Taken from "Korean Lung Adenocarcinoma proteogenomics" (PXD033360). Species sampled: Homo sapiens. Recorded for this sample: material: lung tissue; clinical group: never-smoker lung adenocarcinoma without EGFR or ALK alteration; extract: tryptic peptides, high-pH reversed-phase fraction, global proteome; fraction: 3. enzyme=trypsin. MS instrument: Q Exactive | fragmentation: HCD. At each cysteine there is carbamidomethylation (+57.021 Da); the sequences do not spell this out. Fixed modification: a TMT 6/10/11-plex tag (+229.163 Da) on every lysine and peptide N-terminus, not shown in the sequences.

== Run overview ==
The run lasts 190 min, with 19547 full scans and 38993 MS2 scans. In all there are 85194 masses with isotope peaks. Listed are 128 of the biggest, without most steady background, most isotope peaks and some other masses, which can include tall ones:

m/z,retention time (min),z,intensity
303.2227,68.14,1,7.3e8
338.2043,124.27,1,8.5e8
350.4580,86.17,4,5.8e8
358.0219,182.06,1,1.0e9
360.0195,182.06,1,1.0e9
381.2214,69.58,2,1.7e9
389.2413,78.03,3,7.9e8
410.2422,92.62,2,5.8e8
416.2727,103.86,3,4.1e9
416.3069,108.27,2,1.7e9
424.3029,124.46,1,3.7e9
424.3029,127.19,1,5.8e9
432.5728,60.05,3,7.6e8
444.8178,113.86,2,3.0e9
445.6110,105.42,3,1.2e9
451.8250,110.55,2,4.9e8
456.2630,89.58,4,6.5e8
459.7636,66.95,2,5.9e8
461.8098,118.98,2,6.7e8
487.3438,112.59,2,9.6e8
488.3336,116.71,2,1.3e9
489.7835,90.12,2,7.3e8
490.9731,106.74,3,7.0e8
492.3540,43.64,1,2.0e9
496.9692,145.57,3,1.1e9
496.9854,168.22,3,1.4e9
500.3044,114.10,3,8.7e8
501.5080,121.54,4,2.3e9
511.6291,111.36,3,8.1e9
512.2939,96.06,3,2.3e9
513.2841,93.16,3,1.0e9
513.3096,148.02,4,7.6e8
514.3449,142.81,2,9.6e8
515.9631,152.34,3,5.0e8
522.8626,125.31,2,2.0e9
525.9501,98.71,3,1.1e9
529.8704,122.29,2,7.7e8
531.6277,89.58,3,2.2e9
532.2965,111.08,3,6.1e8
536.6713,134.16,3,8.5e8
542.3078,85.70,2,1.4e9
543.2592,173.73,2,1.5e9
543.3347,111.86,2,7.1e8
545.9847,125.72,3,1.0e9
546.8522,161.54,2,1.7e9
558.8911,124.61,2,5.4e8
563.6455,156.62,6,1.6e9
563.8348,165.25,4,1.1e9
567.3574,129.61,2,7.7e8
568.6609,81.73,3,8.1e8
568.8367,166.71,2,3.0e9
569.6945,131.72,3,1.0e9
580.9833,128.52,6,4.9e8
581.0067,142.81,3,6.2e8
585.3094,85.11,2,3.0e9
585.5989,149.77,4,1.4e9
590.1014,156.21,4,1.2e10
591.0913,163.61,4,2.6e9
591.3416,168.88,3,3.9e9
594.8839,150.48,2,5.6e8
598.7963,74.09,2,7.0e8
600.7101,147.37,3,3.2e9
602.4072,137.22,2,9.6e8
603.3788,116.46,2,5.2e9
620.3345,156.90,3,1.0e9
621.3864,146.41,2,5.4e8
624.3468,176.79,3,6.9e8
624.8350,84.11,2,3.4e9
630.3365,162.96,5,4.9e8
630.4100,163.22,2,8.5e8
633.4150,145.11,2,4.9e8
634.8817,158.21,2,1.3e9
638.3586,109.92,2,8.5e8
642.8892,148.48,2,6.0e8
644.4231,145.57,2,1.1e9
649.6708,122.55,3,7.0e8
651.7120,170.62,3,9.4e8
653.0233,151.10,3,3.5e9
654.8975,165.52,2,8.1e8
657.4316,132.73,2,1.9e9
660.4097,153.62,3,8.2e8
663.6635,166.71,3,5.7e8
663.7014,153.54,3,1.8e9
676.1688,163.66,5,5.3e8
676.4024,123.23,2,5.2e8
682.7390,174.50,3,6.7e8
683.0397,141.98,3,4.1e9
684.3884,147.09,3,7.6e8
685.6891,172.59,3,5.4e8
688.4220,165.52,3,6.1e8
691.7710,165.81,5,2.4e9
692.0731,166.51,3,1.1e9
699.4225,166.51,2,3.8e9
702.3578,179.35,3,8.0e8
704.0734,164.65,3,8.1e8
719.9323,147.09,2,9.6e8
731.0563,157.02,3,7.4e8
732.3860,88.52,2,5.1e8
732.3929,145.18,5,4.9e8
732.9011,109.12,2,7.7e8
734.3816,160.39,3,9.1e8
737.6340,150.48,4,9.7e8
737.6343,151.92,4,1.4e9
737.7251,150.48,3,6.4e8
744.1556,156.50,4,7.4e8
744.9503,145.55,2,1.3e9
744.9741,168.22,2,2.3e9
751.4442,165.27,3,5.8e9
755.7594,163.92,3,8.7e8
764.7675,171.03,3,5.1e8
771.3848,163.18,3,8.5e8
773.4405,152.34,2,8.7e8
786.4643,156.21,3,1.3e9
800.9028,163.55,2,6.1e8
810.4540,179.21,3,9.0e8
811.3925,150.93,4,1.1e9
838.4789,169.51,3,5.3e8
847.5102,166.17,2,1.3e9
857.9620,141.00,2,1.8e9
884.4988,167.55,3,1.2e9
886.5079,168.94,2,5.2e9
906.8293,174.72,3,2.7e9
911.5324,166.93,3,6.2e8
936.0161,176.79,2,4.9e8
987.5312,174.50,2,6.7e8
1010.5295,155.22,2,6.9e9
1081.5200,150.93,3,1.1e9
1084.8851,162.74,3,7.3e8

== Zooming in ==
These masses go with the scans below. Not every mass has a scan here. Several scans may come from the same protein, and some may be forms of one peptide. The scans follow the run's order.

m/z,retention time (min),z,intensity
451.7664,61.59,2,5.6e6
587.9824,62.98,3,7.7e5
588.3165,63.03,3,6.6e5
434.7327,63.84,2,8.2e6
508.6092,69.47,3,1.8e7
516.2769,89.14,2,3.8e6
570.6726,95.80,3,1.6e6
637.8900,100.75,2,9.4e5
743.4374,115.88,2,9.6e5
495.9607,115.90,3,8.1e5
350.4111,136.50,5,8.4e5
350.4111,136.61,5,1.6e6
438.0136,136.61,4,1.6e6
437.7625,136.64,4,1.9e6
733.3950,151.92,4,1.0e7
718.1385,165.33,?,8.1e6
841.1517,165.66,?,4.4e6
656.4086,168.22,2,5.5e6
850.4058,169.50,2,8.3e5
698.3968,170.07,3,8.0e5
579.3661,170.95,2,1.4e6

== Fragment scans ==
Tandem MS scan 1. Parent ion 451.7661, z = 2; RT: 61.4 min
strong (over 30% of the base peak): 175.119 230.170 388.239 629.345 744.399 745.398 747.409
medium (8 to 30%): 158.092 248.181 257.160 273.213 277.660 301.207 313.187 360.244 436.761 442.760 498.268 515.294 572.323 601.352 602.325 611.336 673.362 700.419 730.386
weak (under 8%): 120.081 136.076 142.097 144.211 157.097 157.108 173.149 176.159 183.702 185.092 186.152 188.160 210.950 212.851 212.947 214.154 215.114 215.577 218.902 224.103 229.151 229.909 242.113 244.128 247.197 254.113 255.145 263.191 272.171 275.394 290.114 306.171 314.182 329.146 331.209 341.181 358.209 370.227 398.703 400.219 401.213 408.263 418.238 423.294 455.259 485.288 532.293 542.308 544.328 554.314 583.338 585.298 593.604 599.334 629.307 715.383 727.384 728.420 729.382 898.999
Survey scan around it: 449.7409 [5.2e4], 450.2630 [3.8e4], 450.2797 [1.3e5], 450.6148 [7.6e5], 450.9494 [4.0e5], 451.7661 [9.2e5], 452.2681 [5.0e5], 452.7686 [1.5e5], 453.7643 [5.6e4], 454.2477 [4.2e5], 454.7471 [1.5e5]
Annotation: 629.345 is b5; 175.119 is y1; 230.170 is whole tag; 388.239 is b2; 301.207 is b1; 158.092 is y1-NH3; 700.419 is a6; 602.325 is y6; 442.760 is parent-H2O^2+; 601.352 is a5; 273.213 is a1; 498.268 is y5-NH3; 515.294 is y5; 611.336 is b5-H2O; 360.244 is a2; 257.160 is y2-NH3; 242.113 is int(SPG); 185.092 is int(SP); 728.420 is b6; 157.097 is int(SP-CO); 341.181 is int(PGSV); 370.227 is b2-H2O; 585.298 is y6-NH3; 401.213 is y4-NH3; 157.108 is y1-H2O; 224.103 is int(SPG-H2O); 329.146 is int(SPGS); 418.238 is y4; 485.288 is b3; 542.308 is b4; 244.128 is int(GSV)
Sequence: ASPGSVR (99%)

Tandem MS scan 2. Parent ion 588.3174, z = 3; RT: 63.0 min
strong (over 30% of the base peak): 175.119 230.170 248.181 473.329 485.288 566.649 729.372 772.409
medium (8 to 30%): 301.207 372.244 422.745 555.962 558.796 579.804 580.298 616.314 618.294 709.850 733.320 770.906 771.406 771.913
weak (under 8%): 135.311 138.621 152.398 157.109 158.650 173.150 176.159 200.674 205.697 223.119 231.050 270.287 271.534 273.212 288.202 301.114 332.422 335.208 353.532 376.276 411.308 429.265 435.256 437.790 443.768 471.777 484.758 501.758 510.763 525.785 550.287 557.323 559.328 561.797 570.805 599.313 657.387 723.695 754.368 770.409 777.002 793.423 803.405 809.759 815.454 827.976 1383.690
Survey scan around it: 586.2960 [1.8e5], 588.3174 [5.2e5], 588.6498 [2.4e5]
Annotation: 473.329 is y2; 729.372 is b6; 566.649 is parent-CH4SO^3+; 230.170 is whole tag; 301.207 is b1; 372.244 is b2; 429.265 is b3; 376.276 is y1; 557.323 is b4; 443.768 is y5^2+; 273.212 is a1; 435.256 is y5-NH3^2+; 301.114 is int(QGD)
Sequence: AAGQGDM(+15.99)RQEPK with an M+1 precursor (99%)

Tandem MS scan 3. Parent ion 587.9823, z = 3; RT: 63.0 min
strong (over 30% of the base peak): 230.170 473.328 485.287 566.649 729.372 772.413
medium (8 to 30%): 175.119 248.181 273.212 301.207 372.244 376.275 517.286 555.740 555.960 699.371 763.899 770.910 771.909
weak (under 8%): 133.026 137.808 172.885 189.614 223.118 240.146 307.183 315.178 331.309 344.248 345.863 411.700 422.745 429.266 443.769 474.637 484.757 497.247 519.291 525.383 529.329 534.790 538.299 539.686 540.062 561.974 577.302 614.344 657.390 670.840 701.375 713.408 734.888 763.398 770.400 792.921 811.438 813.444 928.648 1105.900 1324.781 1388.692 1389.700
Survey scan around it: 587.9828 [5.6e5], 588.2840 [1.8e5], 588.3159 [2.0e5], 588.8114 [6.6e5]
Annotation: 485.287 is y6-CH4SO^2+; 566.649 is parent-CH4SO^3+; 473.328 is y2; 729.372 is b6; 230.170 is whole tag; 301.207 is b1; 517.286 is y6^2+; 376.275 is y1; 372.244 is b2; 273.212 is a1; 429.266 is b3; 701.375 is a6; 713.408 is y4-NH3; 614.344 is b5; 344.248 is a2; 443.769 is y5^2+
Sequence: AAGQGDM(+15.99)RQEPK (99%)

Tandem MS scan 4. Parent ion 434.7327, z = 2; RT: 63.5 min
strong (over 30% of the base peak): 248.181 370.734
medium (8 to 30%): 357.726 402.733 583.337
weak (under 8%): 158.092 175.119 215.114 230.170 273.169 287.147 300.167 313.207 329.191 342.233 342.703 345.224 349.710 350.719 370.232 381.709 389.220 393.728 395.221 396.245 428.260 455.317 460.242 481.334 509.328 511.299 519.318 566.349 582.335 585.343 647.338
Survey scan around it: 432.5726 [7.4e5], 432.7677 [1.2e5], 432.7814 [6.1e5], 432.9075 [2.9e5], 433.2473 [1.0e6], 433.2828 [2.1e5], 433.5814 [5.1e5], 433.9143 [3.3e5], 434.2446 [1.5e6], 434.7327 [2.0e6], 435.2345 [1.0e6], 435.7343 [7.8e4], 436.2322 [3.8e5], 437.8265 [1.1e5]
Annotation: none
Sequence: unidentified

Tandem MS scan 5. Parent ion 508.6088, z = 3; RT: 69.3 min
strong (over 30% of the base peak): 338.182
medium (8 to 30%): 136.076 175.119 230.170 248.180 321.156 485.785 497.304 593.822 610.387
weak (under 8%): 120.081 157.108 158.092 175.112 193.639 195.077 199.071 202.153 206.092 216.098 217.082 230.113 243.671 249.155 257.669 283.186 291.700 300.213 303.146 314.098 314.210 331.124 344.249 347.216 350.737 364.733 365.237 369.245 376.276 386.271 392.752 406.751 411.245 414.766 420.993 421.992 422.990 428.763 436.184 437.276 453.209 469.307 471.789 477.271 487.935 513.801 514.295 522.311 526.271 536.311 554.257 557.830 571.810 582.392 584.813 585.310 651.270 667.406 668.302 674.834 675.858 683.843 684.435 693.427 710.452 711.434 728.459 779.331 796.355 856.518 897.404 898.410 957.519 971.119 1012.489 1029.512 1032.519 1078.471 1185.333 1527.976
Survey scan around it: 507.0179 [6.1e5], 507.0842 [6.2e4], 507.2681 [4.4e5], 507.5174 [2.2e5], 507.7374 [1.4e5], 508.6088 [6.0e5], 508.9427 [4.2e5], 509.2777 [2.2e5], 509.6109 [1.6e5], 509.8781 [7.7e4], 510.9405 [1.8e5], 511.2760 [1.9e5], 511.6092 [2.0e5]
Annotation: 338.182 is y2; 593.822 is b8^2+; 175.119 is y1; 497.304 is b2-NH3; 136.076 is immonium Y; 485.785 is b6^2+; 321.156 is y2-NH3; 610.387 is b3-NH3; 230.170 is whole tag; 158.092 is y1-NH3; 386.271 is b1; 668.302 is y5; 428.763 is b5^2+; 257.669 is b2^2+; 779.331 is y6-NH3; 711.434 is b4-NH3; 193.639 is b1^2+; 554.257 is y4; 585.310 is b8-NH3^2+; 364.733 is b4^2+; 856.518 is b5; 536.311 is b7^2+; 249.155 is b2-NH3^2+; 230.113 is int(TQ); 796.355 is y6; 199.071 is int(TD-H2O); 436.184 is y3-NH3; 453.209 is y3; 216.098 is int(NT); 584.813 is b8-H2O^2+; 331.124 is int(NTD); 728.459 is b4; 898.410 is y7 13C; 217.082 is int(TD); 651.270 is y5-NH3; 897.404 is y7; 157.108 is y1-H2O; 477.271 is b6-NH3^2+; 710.452 is b4-H2O; 314.210 is b3^2+
Sequence: RQITQNTDYR (99%)

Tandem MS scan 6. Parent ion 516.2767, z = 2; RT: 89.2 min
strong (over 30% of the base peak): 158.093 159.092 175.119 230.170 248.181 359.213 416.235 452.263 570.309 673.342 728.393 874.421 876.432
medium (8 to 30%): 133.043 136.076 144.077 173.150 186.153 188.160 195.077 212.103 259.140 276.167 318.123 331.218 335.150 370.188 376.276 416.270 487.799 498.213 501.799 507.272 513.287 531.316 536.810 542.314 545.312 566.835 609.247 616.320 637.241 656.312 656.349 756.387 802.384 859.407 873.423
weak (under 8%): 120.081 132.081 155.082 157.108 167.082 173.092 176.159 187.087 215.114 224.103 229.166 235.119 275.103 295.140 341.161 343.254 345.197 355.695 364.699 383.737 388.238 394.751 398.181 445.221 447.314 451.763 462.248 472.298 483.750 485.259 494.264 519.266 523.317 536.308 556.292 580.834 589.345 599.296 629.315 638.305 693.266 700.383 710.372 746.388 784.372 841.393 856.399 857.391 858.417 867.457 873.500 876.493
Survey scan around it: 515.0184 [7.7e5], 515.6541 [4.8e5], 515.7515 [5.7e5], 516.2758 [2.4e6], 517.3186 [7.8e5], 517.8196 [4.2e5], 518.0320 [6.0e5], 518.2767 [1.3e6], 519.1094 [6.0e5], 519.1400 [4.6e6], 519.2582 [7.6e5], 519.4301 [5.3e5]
Annotation: 175.119 is y1; 230.170 is whole tag; 570.309 is b4; 673.342 is y6; 159.092 is immonium W; 728.393 is a5; 359.213 is b1; 416.235 is b2; 158.093 is y1-NH3; 756.387 is b5; 331.218 is a1; 259.140 is y2-NH3; 616.320 is y5; 542.314 is a4; 212.103 is int(GPG); 656.312 is y6-NH3; 507.272 is parent-H2O^2+; 513.287 is b3; 276.167 is y2; 341.161 is int(PGW); 599.296 is y5-NH3; 398.181 is int(GPGW); 445.221 is y3-NH3; 388.238 is a2; 519.266 is y4; 157.108 is y1-H2O; 462.248 is y3
Sequence: EGPGWTR (99%)

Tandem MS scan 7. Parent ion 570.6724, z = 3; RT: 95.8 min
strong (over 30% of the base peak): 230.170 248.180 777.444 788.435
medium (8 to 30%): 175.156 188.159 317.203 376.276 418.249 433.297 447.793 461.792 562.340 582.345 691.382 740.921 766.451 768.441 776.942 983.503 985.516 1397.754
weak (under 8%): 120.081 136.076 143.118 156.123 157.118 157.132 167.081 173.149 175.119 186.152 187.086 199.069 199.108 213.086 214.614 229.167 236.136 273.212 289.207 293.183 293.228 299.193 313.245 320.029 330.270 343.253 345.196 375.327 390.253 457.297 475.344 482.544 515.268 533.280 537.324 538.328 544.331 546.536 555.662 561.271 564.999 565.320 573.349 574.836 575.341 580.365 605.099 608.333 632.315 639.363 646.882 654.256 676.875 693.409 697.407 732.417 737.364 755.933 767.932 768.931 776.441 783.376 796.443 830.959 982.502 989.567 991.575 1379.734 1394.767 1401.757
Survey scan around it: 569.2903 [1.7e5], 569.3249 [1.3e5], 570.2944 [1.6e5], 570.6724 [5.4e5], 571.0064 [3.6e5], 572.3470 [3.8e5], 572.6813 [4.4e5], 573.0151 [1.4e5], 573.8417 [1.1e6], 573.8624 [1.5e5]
Annotation: 230.170 is whole tag; 788.435 is y5; 376.276 is y1; 433.297 is y2; 562.340 is y3; 461.792 is b4^2+; 317.203 is b1; 418.249 is b2; 691.382 is y4; 565.320 is b3; 289.207 is a1; 573.349 is y6^2+; 120.081 is immonium F; 575.341 is b6^2+ 13C; 574.836 is b6^2+; 537.324 is a3; 697.407 is y8^2+; 639.363 is b7^2+; 646.882 is y7^2+; 544.331 is y3-H2O; 564.999 is parent-NH3^3+; 390.253 is a2
Sequence: STFKPEEGK (99%)

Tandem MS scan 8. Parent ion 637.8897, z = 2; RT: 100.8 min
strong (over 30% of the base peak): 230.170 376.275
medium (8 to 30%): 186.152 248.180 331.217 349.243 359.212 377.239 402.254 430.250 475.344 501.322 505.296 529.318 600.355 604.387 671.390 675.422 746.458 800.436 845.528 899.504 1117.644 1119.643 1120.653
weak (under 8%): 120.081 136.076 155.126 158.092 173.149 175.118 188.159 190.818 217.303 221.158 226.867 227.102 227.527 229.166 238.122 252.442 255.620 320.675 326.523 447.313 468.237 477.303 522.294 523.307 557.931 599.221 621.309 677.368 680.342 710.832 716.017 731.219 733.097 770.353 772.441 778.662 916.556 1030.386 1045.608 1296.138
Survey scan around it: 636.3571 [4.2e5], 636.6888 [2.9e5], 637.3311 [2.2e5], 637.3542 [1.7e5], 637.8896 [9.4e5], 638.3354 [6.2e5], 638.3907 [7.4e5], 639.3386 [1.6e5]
Annotation: 230.170 is whole tag; 376.275 is y1; 529.318 is b3; 800.436 is b6; 430.250 is b2; 359.212 is b1; 746.458 is y5; 600.355 is b4; 475.344 is y2; 675.422 is y4; 331.217 is a1; 501.322 is a3; 671.390 is b5; 604.387 is y3; 845.528 is y6; 402.254 is a2; 899.504 is b7; 916.556 is y7; 772.441 is a6
Sequence: EAVAAEVK (99%)

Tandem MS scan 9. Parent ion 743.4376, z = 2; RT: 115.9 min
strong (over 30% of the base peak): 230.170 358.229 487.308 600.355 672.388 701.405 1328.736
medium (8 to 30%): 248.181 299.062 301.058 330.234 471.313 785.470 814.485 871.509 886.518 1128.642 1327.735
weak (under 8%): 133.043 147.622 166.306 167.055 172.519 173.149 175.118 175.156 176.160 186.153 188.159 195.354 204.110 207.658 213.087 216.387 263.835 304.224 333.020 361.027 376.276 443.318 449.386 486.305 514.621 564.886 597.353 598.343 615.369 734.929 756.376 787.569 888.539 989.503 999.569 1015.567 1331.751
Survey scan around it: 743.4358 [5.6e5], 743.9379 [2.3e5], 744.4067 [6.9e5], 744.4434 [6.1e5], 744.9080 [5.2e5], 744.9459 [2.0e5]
Annotation: 230.170 is whole tag; 358.229 is b1; 487.308 is y2; 672.388 is y4; 600.355 is b3; 701.405 is b4; 471.313 is b2; 330.234 is a1; 886.518 is y6; 814.485 is b5; 871.509 is b6; 785.470 is y5; 1128.642 is y8; 999.569 is b7; 1015.567 is y7; 376.276 is y1; 598.343 is y3-NH3; 443.318 is a2; 734.929 is parent-NH3^2+; 615.369 is y3; 597.353 is y3-H2O
Sequence: QLETLGQE(-18.01)K (90%)

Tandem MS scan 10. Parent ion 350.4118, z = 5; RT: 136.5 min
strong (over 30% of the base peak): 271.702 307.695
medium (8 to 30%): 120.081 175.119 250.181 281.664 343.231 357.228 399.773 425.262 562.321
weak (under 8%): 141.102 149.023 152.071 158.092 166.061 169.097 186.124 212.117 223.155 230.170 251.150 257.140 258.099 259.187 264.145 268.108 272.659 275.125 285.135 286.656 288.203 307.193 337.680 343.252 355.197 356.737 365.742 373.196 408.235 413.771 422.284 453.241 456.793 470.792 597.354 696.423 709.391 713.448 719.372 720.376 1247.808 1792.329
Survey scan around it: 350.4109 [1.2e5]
Annotation: 307.695 is b3^2+; 425.262 is y3; 281.664 is y4^2+; 357.228 is b4^2+; 175.119 is y1; 250.181 is b2^2+; 562.321 is y4; 120.081 is immonium F; 288.203 is y2; 285.135 is int(FH); 470.792 is b6^2+; 355.197 is y5^2+; 251.150 is int(HL); 597.354 is b3-NH3; 413.771 is b5^2+; 230.170 is whole tag; 709.391 is y5; 257.140 is int(FH-CO); 408.235 is y3-NH3; 223.155 is int(HL-CO); 453.241 is y7-NH3^2+; 158.092 is y1-NH3; 275.125 is int(HH); 343.252 is b1; 713.448 is b4; 696.423 is b4-NH3
Sequence: IRDVINVFHHLR (99%)

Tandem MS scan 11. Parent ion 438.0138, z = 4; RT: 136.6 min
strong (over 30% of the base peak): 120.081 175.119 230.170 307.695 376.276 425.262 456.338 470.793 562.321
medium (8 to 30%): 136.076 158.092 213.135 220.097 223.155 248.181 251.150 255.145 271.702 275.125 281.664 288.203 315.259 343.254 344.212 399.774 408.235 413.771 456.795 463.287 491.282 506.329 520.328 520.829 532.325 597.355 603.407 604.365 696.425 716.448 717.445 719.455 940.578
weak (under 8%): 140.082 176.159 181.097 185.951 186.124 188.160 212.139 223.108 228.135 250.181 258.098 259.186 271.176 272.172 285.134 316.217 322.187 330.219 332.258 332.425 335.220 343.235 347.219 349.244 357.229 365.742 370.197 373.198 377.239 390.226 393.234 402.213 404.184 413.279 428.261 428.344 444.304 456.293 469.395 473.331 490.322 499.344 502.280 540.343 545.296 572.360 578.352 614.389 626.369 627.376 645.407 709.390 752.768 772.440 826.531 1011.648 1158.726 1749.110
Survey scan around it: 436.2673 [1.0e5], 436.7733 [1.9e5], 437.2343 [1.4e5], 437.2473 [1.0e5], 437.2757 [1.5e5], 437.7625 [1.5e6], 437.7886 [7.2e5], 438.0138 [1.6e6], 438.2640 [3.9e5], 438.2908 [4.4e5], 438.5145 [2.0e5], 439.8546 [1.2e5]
Annotation: 470.793 is b6^2+; 120.081 is immonium F; 175.119 is y1; 425.262 is y3; 230.170 is whole tag; 562.321 is y4; 307.695 is b3^2+; 343.254 is b1; 288.203 is y2; 940.578 is b6; 597.355 is b3-NH3; 213.135 is y3^2+; 413.771 is b5^2+; 281.664 is y4^2+; 251.150 is int(HL); 158.092 is y1-NH3; 520.829 is b7^2+ 13C; 315.259 is a1; 408.235 is y3-NH3; 696.425 is b4-NH3; 223.155 is int(HL-CO); 520.328 is b7^2+; 275.125 is int(HH); 357.229 is b4^2+; 545.296 is y4-NH3; 709.390 is y5; 826.531 is b5; 285.134 is int(FH); 271.176 is y2-NH3; 228.135 is int(IN); 250.181 is b2^2+
Sequence: IRDVINVFHHLR with an M+1 precursor (99%)

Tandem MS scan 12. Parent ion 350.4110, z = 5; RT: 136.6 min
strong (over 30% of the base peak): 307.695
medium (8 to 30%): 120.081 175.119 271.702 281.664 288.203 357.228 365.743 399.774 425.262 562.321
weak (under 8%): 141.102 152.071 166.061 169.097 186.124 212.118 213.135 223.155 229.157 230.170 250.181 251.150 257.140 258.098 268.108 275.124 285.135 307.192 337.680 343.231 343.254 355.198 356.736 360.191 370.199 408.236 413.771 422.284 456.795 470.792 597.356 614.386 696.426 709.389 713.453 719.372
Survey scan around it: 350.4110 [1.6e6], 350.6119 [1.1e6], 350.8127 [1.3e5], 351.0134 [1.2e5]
Same precursor as scan 10 and at about the same time. The peaks in common include scan 10's b6^2+, y1, y2, y3, y4, y4^2+, y5 and y5^2+.
Annotation: 307.695 is b3^2+; 425.262 is y3; 357.228 is b4^2+; 281.664 is y4^2+; 175.119 is y1; 288.203 is y2; 562.321 is y4; 120.081 is immonium F; 285.135 is int(FH); 470.792 is b6^2+; 250.181 is b2^2+; 597.356 is b3-NH3; 413.771 is b5^2+; 709.389 is y5; 251.150 is int(HL); 355.198 is y5^2+; 213.135 is y3^2+; 223.155 is int(HL-CO); 408.236 is y3-NH3; 275.124 is int(HH); 696.426 is b4-NH3; 257.140 is int(FH-CO); 230.170 is whole tag; 343.254 is b1; 713.453 is b4; 614.386 is b3
Sequence: IRDVINVFHHLR (99%)

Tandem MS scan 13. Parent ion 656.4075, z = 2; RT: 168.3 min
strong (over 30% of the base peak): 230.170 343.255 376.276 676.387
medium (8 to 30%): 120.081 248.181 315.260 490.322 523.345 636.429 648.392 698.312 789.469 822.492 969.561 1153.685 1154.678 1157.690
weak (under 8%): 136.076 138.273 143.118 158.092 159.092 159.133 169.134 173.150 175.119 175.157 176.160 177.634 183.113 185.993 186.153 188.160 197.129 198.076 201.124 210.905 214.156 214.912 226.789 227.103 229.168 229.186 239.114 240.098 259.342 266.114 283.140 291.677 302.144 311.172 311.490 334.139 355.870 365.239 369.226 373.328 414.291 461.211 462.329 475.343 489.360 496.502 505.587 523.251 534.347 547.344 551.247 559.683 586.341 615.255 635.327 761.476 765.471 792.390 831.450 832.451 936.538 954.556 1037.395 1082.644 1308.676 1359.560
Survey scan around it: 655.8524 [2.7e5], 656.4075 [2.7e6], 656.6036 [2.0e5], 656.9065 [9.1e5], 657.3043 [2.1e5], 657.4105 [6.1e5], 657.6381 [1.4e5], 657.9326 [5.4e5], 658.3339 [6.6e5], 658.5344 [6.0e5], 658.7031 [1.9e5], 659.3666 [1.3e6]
Annotation: 230.170 is whole tag; 376.276 is y1; 676.387 is b4; 343.255 is b1; 315.260 is a1; 969.561 is y6; 523.345 is y2; 822.492 is y5; 636.429 is y3; 789.469 is b5; 490.322 is b2; 120.081 is immonium F; 648.392 is a4; 936.538 is b6; 547.344 is b3; 462.329 is a2; 334.139 is int(FGE); 761.476 is a5; 765.471 is y4
Sequence: LFGELFK (99%)

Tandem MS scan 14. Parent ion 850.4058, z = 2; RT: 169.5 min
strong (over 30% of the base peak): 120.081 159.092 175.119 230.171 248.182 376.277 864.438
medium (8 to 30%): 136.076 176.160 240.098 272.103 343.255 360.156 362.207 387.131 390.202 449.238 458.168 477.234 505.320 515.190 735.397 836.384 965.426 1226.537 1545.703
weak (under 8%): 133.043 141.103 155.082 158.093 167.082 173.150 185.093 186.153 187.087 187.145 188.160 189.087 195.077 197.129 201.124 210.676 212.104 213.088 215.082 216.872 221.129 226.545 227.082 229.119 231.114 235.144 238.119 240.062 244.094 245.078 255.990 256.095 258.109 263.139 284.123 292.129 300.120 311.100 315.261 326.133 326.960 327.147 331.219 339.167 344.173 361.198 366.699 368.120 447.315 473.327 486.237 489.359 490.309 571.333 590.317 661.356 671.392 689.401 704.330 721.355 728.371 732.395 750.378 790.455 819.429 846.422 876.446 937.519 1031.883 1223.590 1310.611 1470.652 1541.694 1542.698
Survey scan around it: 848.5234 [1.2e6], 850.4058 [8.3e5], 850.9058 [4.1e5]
Annotation: 230.171 is whole tag; 120.081 is immonium F; 864.438 is y6; 175.119 is y1; 159.092 is immonium W; 390.202 is b1; 836.384 is b5; 362.207 is a1; 965.426 is b6; 449.238 is a2; 735.397 is y5; 477.234 is b2; 1226.537 is b8; 360.156 is int(PFD); 1310.611 is y10; 1223.590 is y9; 158.093 is y1-NH3; 361.198 is y2; 721.355 is b4; 344.173 is y2-NH3; 846.422 is y6-H2O; 133.043 is immonium C(cam)
Sequence: CSPFDEFNLWR (99%)

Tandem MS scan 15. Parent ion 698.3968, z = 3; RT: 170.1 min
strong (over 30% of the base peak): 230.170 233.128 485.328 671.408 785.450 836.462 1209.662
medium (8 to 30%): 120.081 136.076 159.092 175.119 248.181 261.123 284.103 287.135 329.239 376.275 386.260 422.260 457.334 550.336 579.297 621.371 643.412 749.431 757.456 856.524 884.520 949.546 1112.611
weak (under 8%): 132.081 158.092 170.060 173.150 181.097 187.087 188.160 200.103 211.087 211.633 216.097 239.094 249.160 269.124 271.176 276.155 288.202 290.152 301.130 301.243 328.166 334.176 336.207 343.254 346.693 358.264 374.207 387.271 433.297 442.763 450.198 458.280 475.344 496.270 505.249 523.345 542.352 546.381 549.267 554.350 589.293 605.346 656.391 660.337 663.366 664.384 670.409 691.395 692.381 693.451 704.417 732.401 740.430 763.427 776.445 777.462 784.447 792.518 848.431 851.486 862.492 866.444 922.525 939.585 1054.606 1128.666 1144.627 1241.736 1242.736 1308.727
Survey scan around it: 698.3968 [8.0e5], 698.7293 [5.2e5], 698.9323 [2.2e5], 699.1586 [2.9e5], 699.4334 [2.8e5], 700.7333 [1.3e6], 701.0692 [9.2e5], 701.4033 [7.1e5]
Annotation: 785.450 is b5; 1209.662 is y10; 485.328 is b3; 230.170 is whole tag; 836.462 is y7; 233.128 is int(PY-CO); 671.408 is b4; 261.123 is int(PY); 949.546 is y8; 175.119 is y1; 884.520 is b6; 386.260 is b2; 457.334 is a3; 159.092 is immonium W; 1112.611 is y9; 757.456 is a5; 136.076 is immonium Y; 621.371 is y5; 329.239 is b1; 749.431 is y6; 643.412 is a4; 856.524 is a6; 550.336 is y4; 287.135 is int(SQA); 301.243 is a1; 301.130 is int(WN); 387.271 is y3; 271.176 is y2-NH3; 216.097 is int(SQ); 288.202 is y2; 374.207 is int(PYI); 450.198 is int(SQAY); 660.337 is int(PYISQA); 334.176 is int(AYV); 158.092 is y1-NH3; 1308.727 is y11; 1144.627 is b8; 200.103 is int(QA); 732.401 is y6-NH3; 358.264 is a2; 269.124 is int(SQA-H2O)
Sequence: VGVWNVPYISQAYVIR (99%)

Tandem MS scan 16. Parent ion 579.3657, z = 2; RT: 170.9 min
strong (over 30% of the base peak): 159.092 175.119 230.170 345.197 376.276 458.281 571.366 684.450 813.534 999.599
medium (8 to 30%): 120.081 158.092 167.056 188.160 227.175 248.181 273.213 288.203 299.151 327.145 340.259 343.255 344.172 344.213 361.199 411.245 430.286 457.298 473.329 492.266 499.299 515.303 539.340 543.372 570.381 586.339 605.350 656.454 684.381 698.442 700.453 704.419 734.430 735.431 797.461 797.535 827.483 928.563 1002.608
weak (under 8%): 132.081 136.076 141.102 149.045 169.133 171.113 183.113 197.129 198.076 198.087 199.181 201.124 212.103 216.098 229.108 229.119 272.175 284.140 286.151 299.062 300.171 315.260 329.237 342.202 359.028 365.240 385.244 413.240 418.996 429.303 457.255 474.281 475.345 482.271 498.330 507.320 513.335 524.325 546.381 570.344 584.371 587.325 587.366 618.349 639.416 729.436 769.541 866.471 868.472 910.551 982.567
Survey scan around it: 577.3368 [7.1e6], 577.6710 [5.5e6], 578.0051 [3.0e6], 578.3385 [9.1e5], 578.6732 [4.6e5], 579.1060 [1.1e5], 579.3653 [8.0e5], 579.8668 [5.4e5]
Annotation: 571.366 is b3; 684.450 is b4; 175.119 is y1; 230.170 is whole tag; 159.092 is immonium W; 458.281 is b2; 813.534 is y6; 345.197 is b1; 797.535 is b5; 344.172 is y2-NH3; 158.092 is y1-NH3; 227.175 is int(LL); 700.453 is y5; 430.286 is a2; 656.454 is a4; 361.199 is y2; 340.259 is int(LLL); 543.372 is a3; 199.181 is int(LL-CO); 474.281 is y3; 587.366 is y4; 300.171 is int(LW); 457.255 is y3-NH3; 769.541 is a5; 570.344 is y4-NH3; 272.175 is int(LW-CO)
Sequence: DLLLLWR (99%)

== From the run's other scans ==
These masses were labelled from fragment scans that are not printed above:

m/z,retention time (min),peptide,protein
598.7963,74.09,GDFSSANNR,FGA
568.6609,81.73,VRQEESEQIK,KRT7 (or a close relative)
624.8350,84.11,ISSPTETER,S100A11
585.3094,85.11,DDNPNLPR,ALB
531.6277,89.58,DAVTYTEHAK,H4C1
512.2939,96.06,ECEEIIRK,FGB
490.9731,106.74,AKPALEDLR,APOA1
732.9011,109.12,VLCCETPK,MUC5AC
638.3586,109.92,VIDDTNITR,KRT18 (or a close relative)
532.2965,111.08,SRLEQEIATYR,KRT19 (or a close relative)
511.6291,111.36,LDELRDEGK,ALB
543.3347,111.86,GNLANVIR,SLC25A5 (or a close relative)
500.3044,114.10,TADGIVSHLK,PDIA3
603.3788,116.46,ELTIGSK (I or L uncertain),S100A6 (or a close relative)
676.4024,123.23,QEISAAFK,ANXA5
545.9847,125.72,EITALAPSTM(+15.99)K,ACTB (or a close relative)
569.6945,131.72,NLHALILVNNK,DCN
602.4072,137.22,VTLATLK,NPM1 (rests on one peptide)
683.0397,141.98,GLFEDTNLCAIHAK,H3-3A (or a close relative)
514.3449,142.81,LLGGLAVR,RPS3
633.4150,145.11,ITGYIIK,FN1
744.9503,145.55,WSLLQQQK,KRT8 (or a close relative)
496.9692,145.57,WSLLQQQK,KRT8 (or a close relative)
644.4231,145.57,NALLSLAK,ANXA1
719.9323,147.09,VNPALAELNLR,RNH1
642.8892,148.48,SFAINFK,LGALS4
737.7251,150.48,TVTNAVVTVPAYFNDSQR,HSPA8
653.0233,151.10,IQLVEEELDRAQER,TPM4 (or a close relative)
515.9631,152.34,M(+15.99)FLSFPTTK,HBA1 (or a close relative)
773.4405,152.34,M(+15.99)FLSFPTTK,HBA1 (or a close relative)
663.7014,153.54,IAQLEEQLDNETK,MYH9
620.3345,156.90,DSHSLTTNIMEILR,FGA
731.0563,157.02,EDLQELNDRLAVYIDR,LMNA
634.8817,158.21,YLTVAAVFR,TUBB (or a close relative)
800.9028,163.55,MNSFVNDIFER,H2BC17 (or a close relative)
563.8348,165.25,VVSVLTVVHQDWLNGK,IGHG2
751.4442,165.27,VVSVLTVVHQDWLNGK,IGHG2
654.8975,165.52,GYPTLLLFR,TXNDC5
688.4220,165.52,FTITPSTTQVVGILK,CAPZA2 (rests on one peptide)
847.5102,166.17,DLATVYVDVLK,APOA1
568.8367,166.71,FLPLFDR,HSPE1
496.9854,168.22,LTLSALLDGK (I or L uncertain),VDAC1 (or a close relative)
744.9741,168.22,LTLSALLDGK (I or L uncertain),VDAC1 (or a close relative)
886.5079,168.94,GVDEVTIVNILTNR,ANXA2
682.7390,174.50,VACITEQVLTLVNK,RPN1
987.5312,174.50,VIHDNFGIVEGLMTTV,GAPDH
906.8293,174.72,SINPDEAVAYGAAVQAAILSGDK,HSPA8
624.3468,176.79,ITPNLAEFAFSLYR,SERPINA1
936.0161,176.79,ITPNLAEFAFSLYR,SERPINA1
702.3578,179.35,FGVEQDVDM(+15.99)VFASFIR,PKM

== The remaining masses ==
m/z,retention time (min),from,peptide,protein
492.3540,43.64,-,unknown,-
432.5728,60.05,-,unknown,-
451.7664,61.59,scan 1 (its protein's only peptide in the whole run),ASPGSVR,LRRC17 (rests on one peptide)
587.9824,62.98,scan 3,AAGQGDM(+15.99)RQEPK,HMGN5
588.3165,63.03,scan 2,AAGQGDM(+15.99)RQEPK with an M+1 precursor,HMGN5
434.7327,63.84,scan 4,unknown,-
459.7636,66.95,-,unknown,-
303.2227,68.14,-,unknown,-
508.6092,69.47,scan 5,RQITQNTDYR,GLG1
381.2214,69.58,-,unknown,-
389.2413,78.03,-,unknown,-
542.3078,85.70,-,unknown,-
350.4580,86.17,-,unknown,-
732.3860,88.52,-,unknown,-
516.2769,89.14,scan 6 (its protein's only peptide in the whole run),EGPGWTR,MAMDC2 (rests on one peptide)
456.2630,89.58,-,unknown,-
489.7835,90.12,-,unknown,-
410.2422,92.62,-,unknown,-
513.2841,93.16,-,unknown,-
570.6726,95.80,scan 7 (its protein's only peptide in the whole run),STFKPEEGK,DCBLD2 (rests on one peptide)
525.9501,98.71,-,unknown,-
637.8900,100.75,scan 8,EAVAAEVK,HMGN5
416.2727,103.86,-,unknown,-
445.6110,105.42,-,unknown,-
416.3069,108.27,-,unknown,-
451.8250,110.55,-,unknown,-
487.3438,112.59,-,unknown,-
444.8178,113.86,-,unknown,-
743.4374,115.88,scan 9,QLETLGQE(-18.01)K,KRT8 (or a close relative)
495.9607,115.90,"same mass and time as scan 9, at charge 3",QLETLGQE(-18.01)K,KRT8 (or a close relative)
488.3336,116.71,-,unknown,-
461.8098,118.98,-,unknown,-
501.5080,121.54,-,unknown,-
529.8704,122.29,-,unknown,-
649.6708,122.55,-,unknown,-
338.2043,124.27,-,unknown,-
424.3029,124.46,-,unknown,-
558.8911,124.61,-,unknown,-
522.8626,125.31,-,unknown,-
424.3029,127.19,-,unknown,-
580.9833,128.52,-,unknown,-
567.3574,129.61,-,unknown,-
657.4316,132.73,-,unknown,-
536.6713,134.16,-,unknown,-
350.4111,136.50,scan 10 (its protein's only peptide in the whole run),IRDVINVFHHLR,CCNL1 (rests on one peptide)
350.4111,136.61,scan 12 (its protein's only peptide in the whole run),IRDVINVFHHLR,CCNL1 (rests on one peptide)
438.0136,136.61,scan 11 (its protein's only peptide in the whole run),IRDVINVFHHLR with an M+1 precursor,CCNL1 (rests on one peptide)
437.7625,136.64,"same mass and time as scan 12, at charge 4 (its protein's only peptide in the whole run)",IRDVINVFHHLR,CCNL1 (rests on one peptide)
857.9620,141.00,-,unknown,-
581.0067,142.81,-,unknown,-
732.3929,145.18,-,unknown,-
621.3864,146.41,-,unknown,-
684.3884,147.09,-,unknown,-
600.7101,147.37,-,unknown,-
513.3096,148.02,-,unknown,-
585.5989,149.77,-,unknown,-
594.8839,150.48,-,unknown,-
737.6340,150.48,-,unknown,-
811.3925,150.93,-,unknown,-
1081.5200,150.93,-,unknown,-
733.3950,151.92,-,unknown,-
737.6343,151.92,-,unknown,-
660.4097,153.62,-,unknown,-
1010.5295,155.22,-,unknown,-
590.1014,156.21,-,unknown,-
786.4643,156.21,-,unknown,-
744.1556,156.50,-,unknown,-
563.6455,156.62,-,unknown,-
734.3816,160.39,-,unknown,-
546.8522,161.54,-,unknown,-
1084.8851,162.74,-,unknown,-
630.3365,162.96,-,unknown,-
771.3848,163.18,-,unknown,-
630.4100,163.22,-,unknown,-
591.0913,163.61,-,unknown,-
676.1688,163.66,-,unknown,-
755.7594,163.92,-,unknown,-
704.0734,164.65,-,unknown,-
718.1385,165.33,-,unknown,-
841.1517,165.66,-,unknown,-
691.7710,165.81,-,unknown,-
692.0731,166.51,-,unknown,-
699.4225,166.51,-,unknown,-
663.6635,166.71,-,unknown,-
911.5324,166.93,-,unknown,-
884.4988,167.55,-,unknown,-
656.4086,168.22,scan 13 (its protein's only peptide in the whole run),LFGELFK,R3HDM1 (rests on one peptide)
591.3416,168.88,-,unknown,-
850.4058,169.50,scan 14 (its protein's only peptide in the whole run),CSPFDEFNLWR,TTF2 (rests on one peptide)
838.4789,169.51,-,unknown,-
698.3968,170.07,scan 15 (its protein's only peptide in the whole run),VGVWNVPYISQAYVIR,PLOD3 (rests on one peptide)
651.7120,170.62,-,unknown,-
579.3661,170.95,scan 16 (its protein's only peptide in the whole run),DLLLLWR,CROCC2 (rests on one peptide)
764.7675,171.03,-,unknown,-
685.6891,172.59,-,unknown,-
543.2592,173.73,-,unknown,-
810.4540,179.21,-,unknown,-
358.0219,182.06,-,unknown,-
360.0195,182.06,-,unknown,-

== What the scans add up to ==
- Scans 2, 3 and 8: 2 peptides of High mobility group nucleosome-binding domain-containing protein 5 (HMGN5, P82970). These scans cover residues 6-17 and 117-124 of its 282 residues.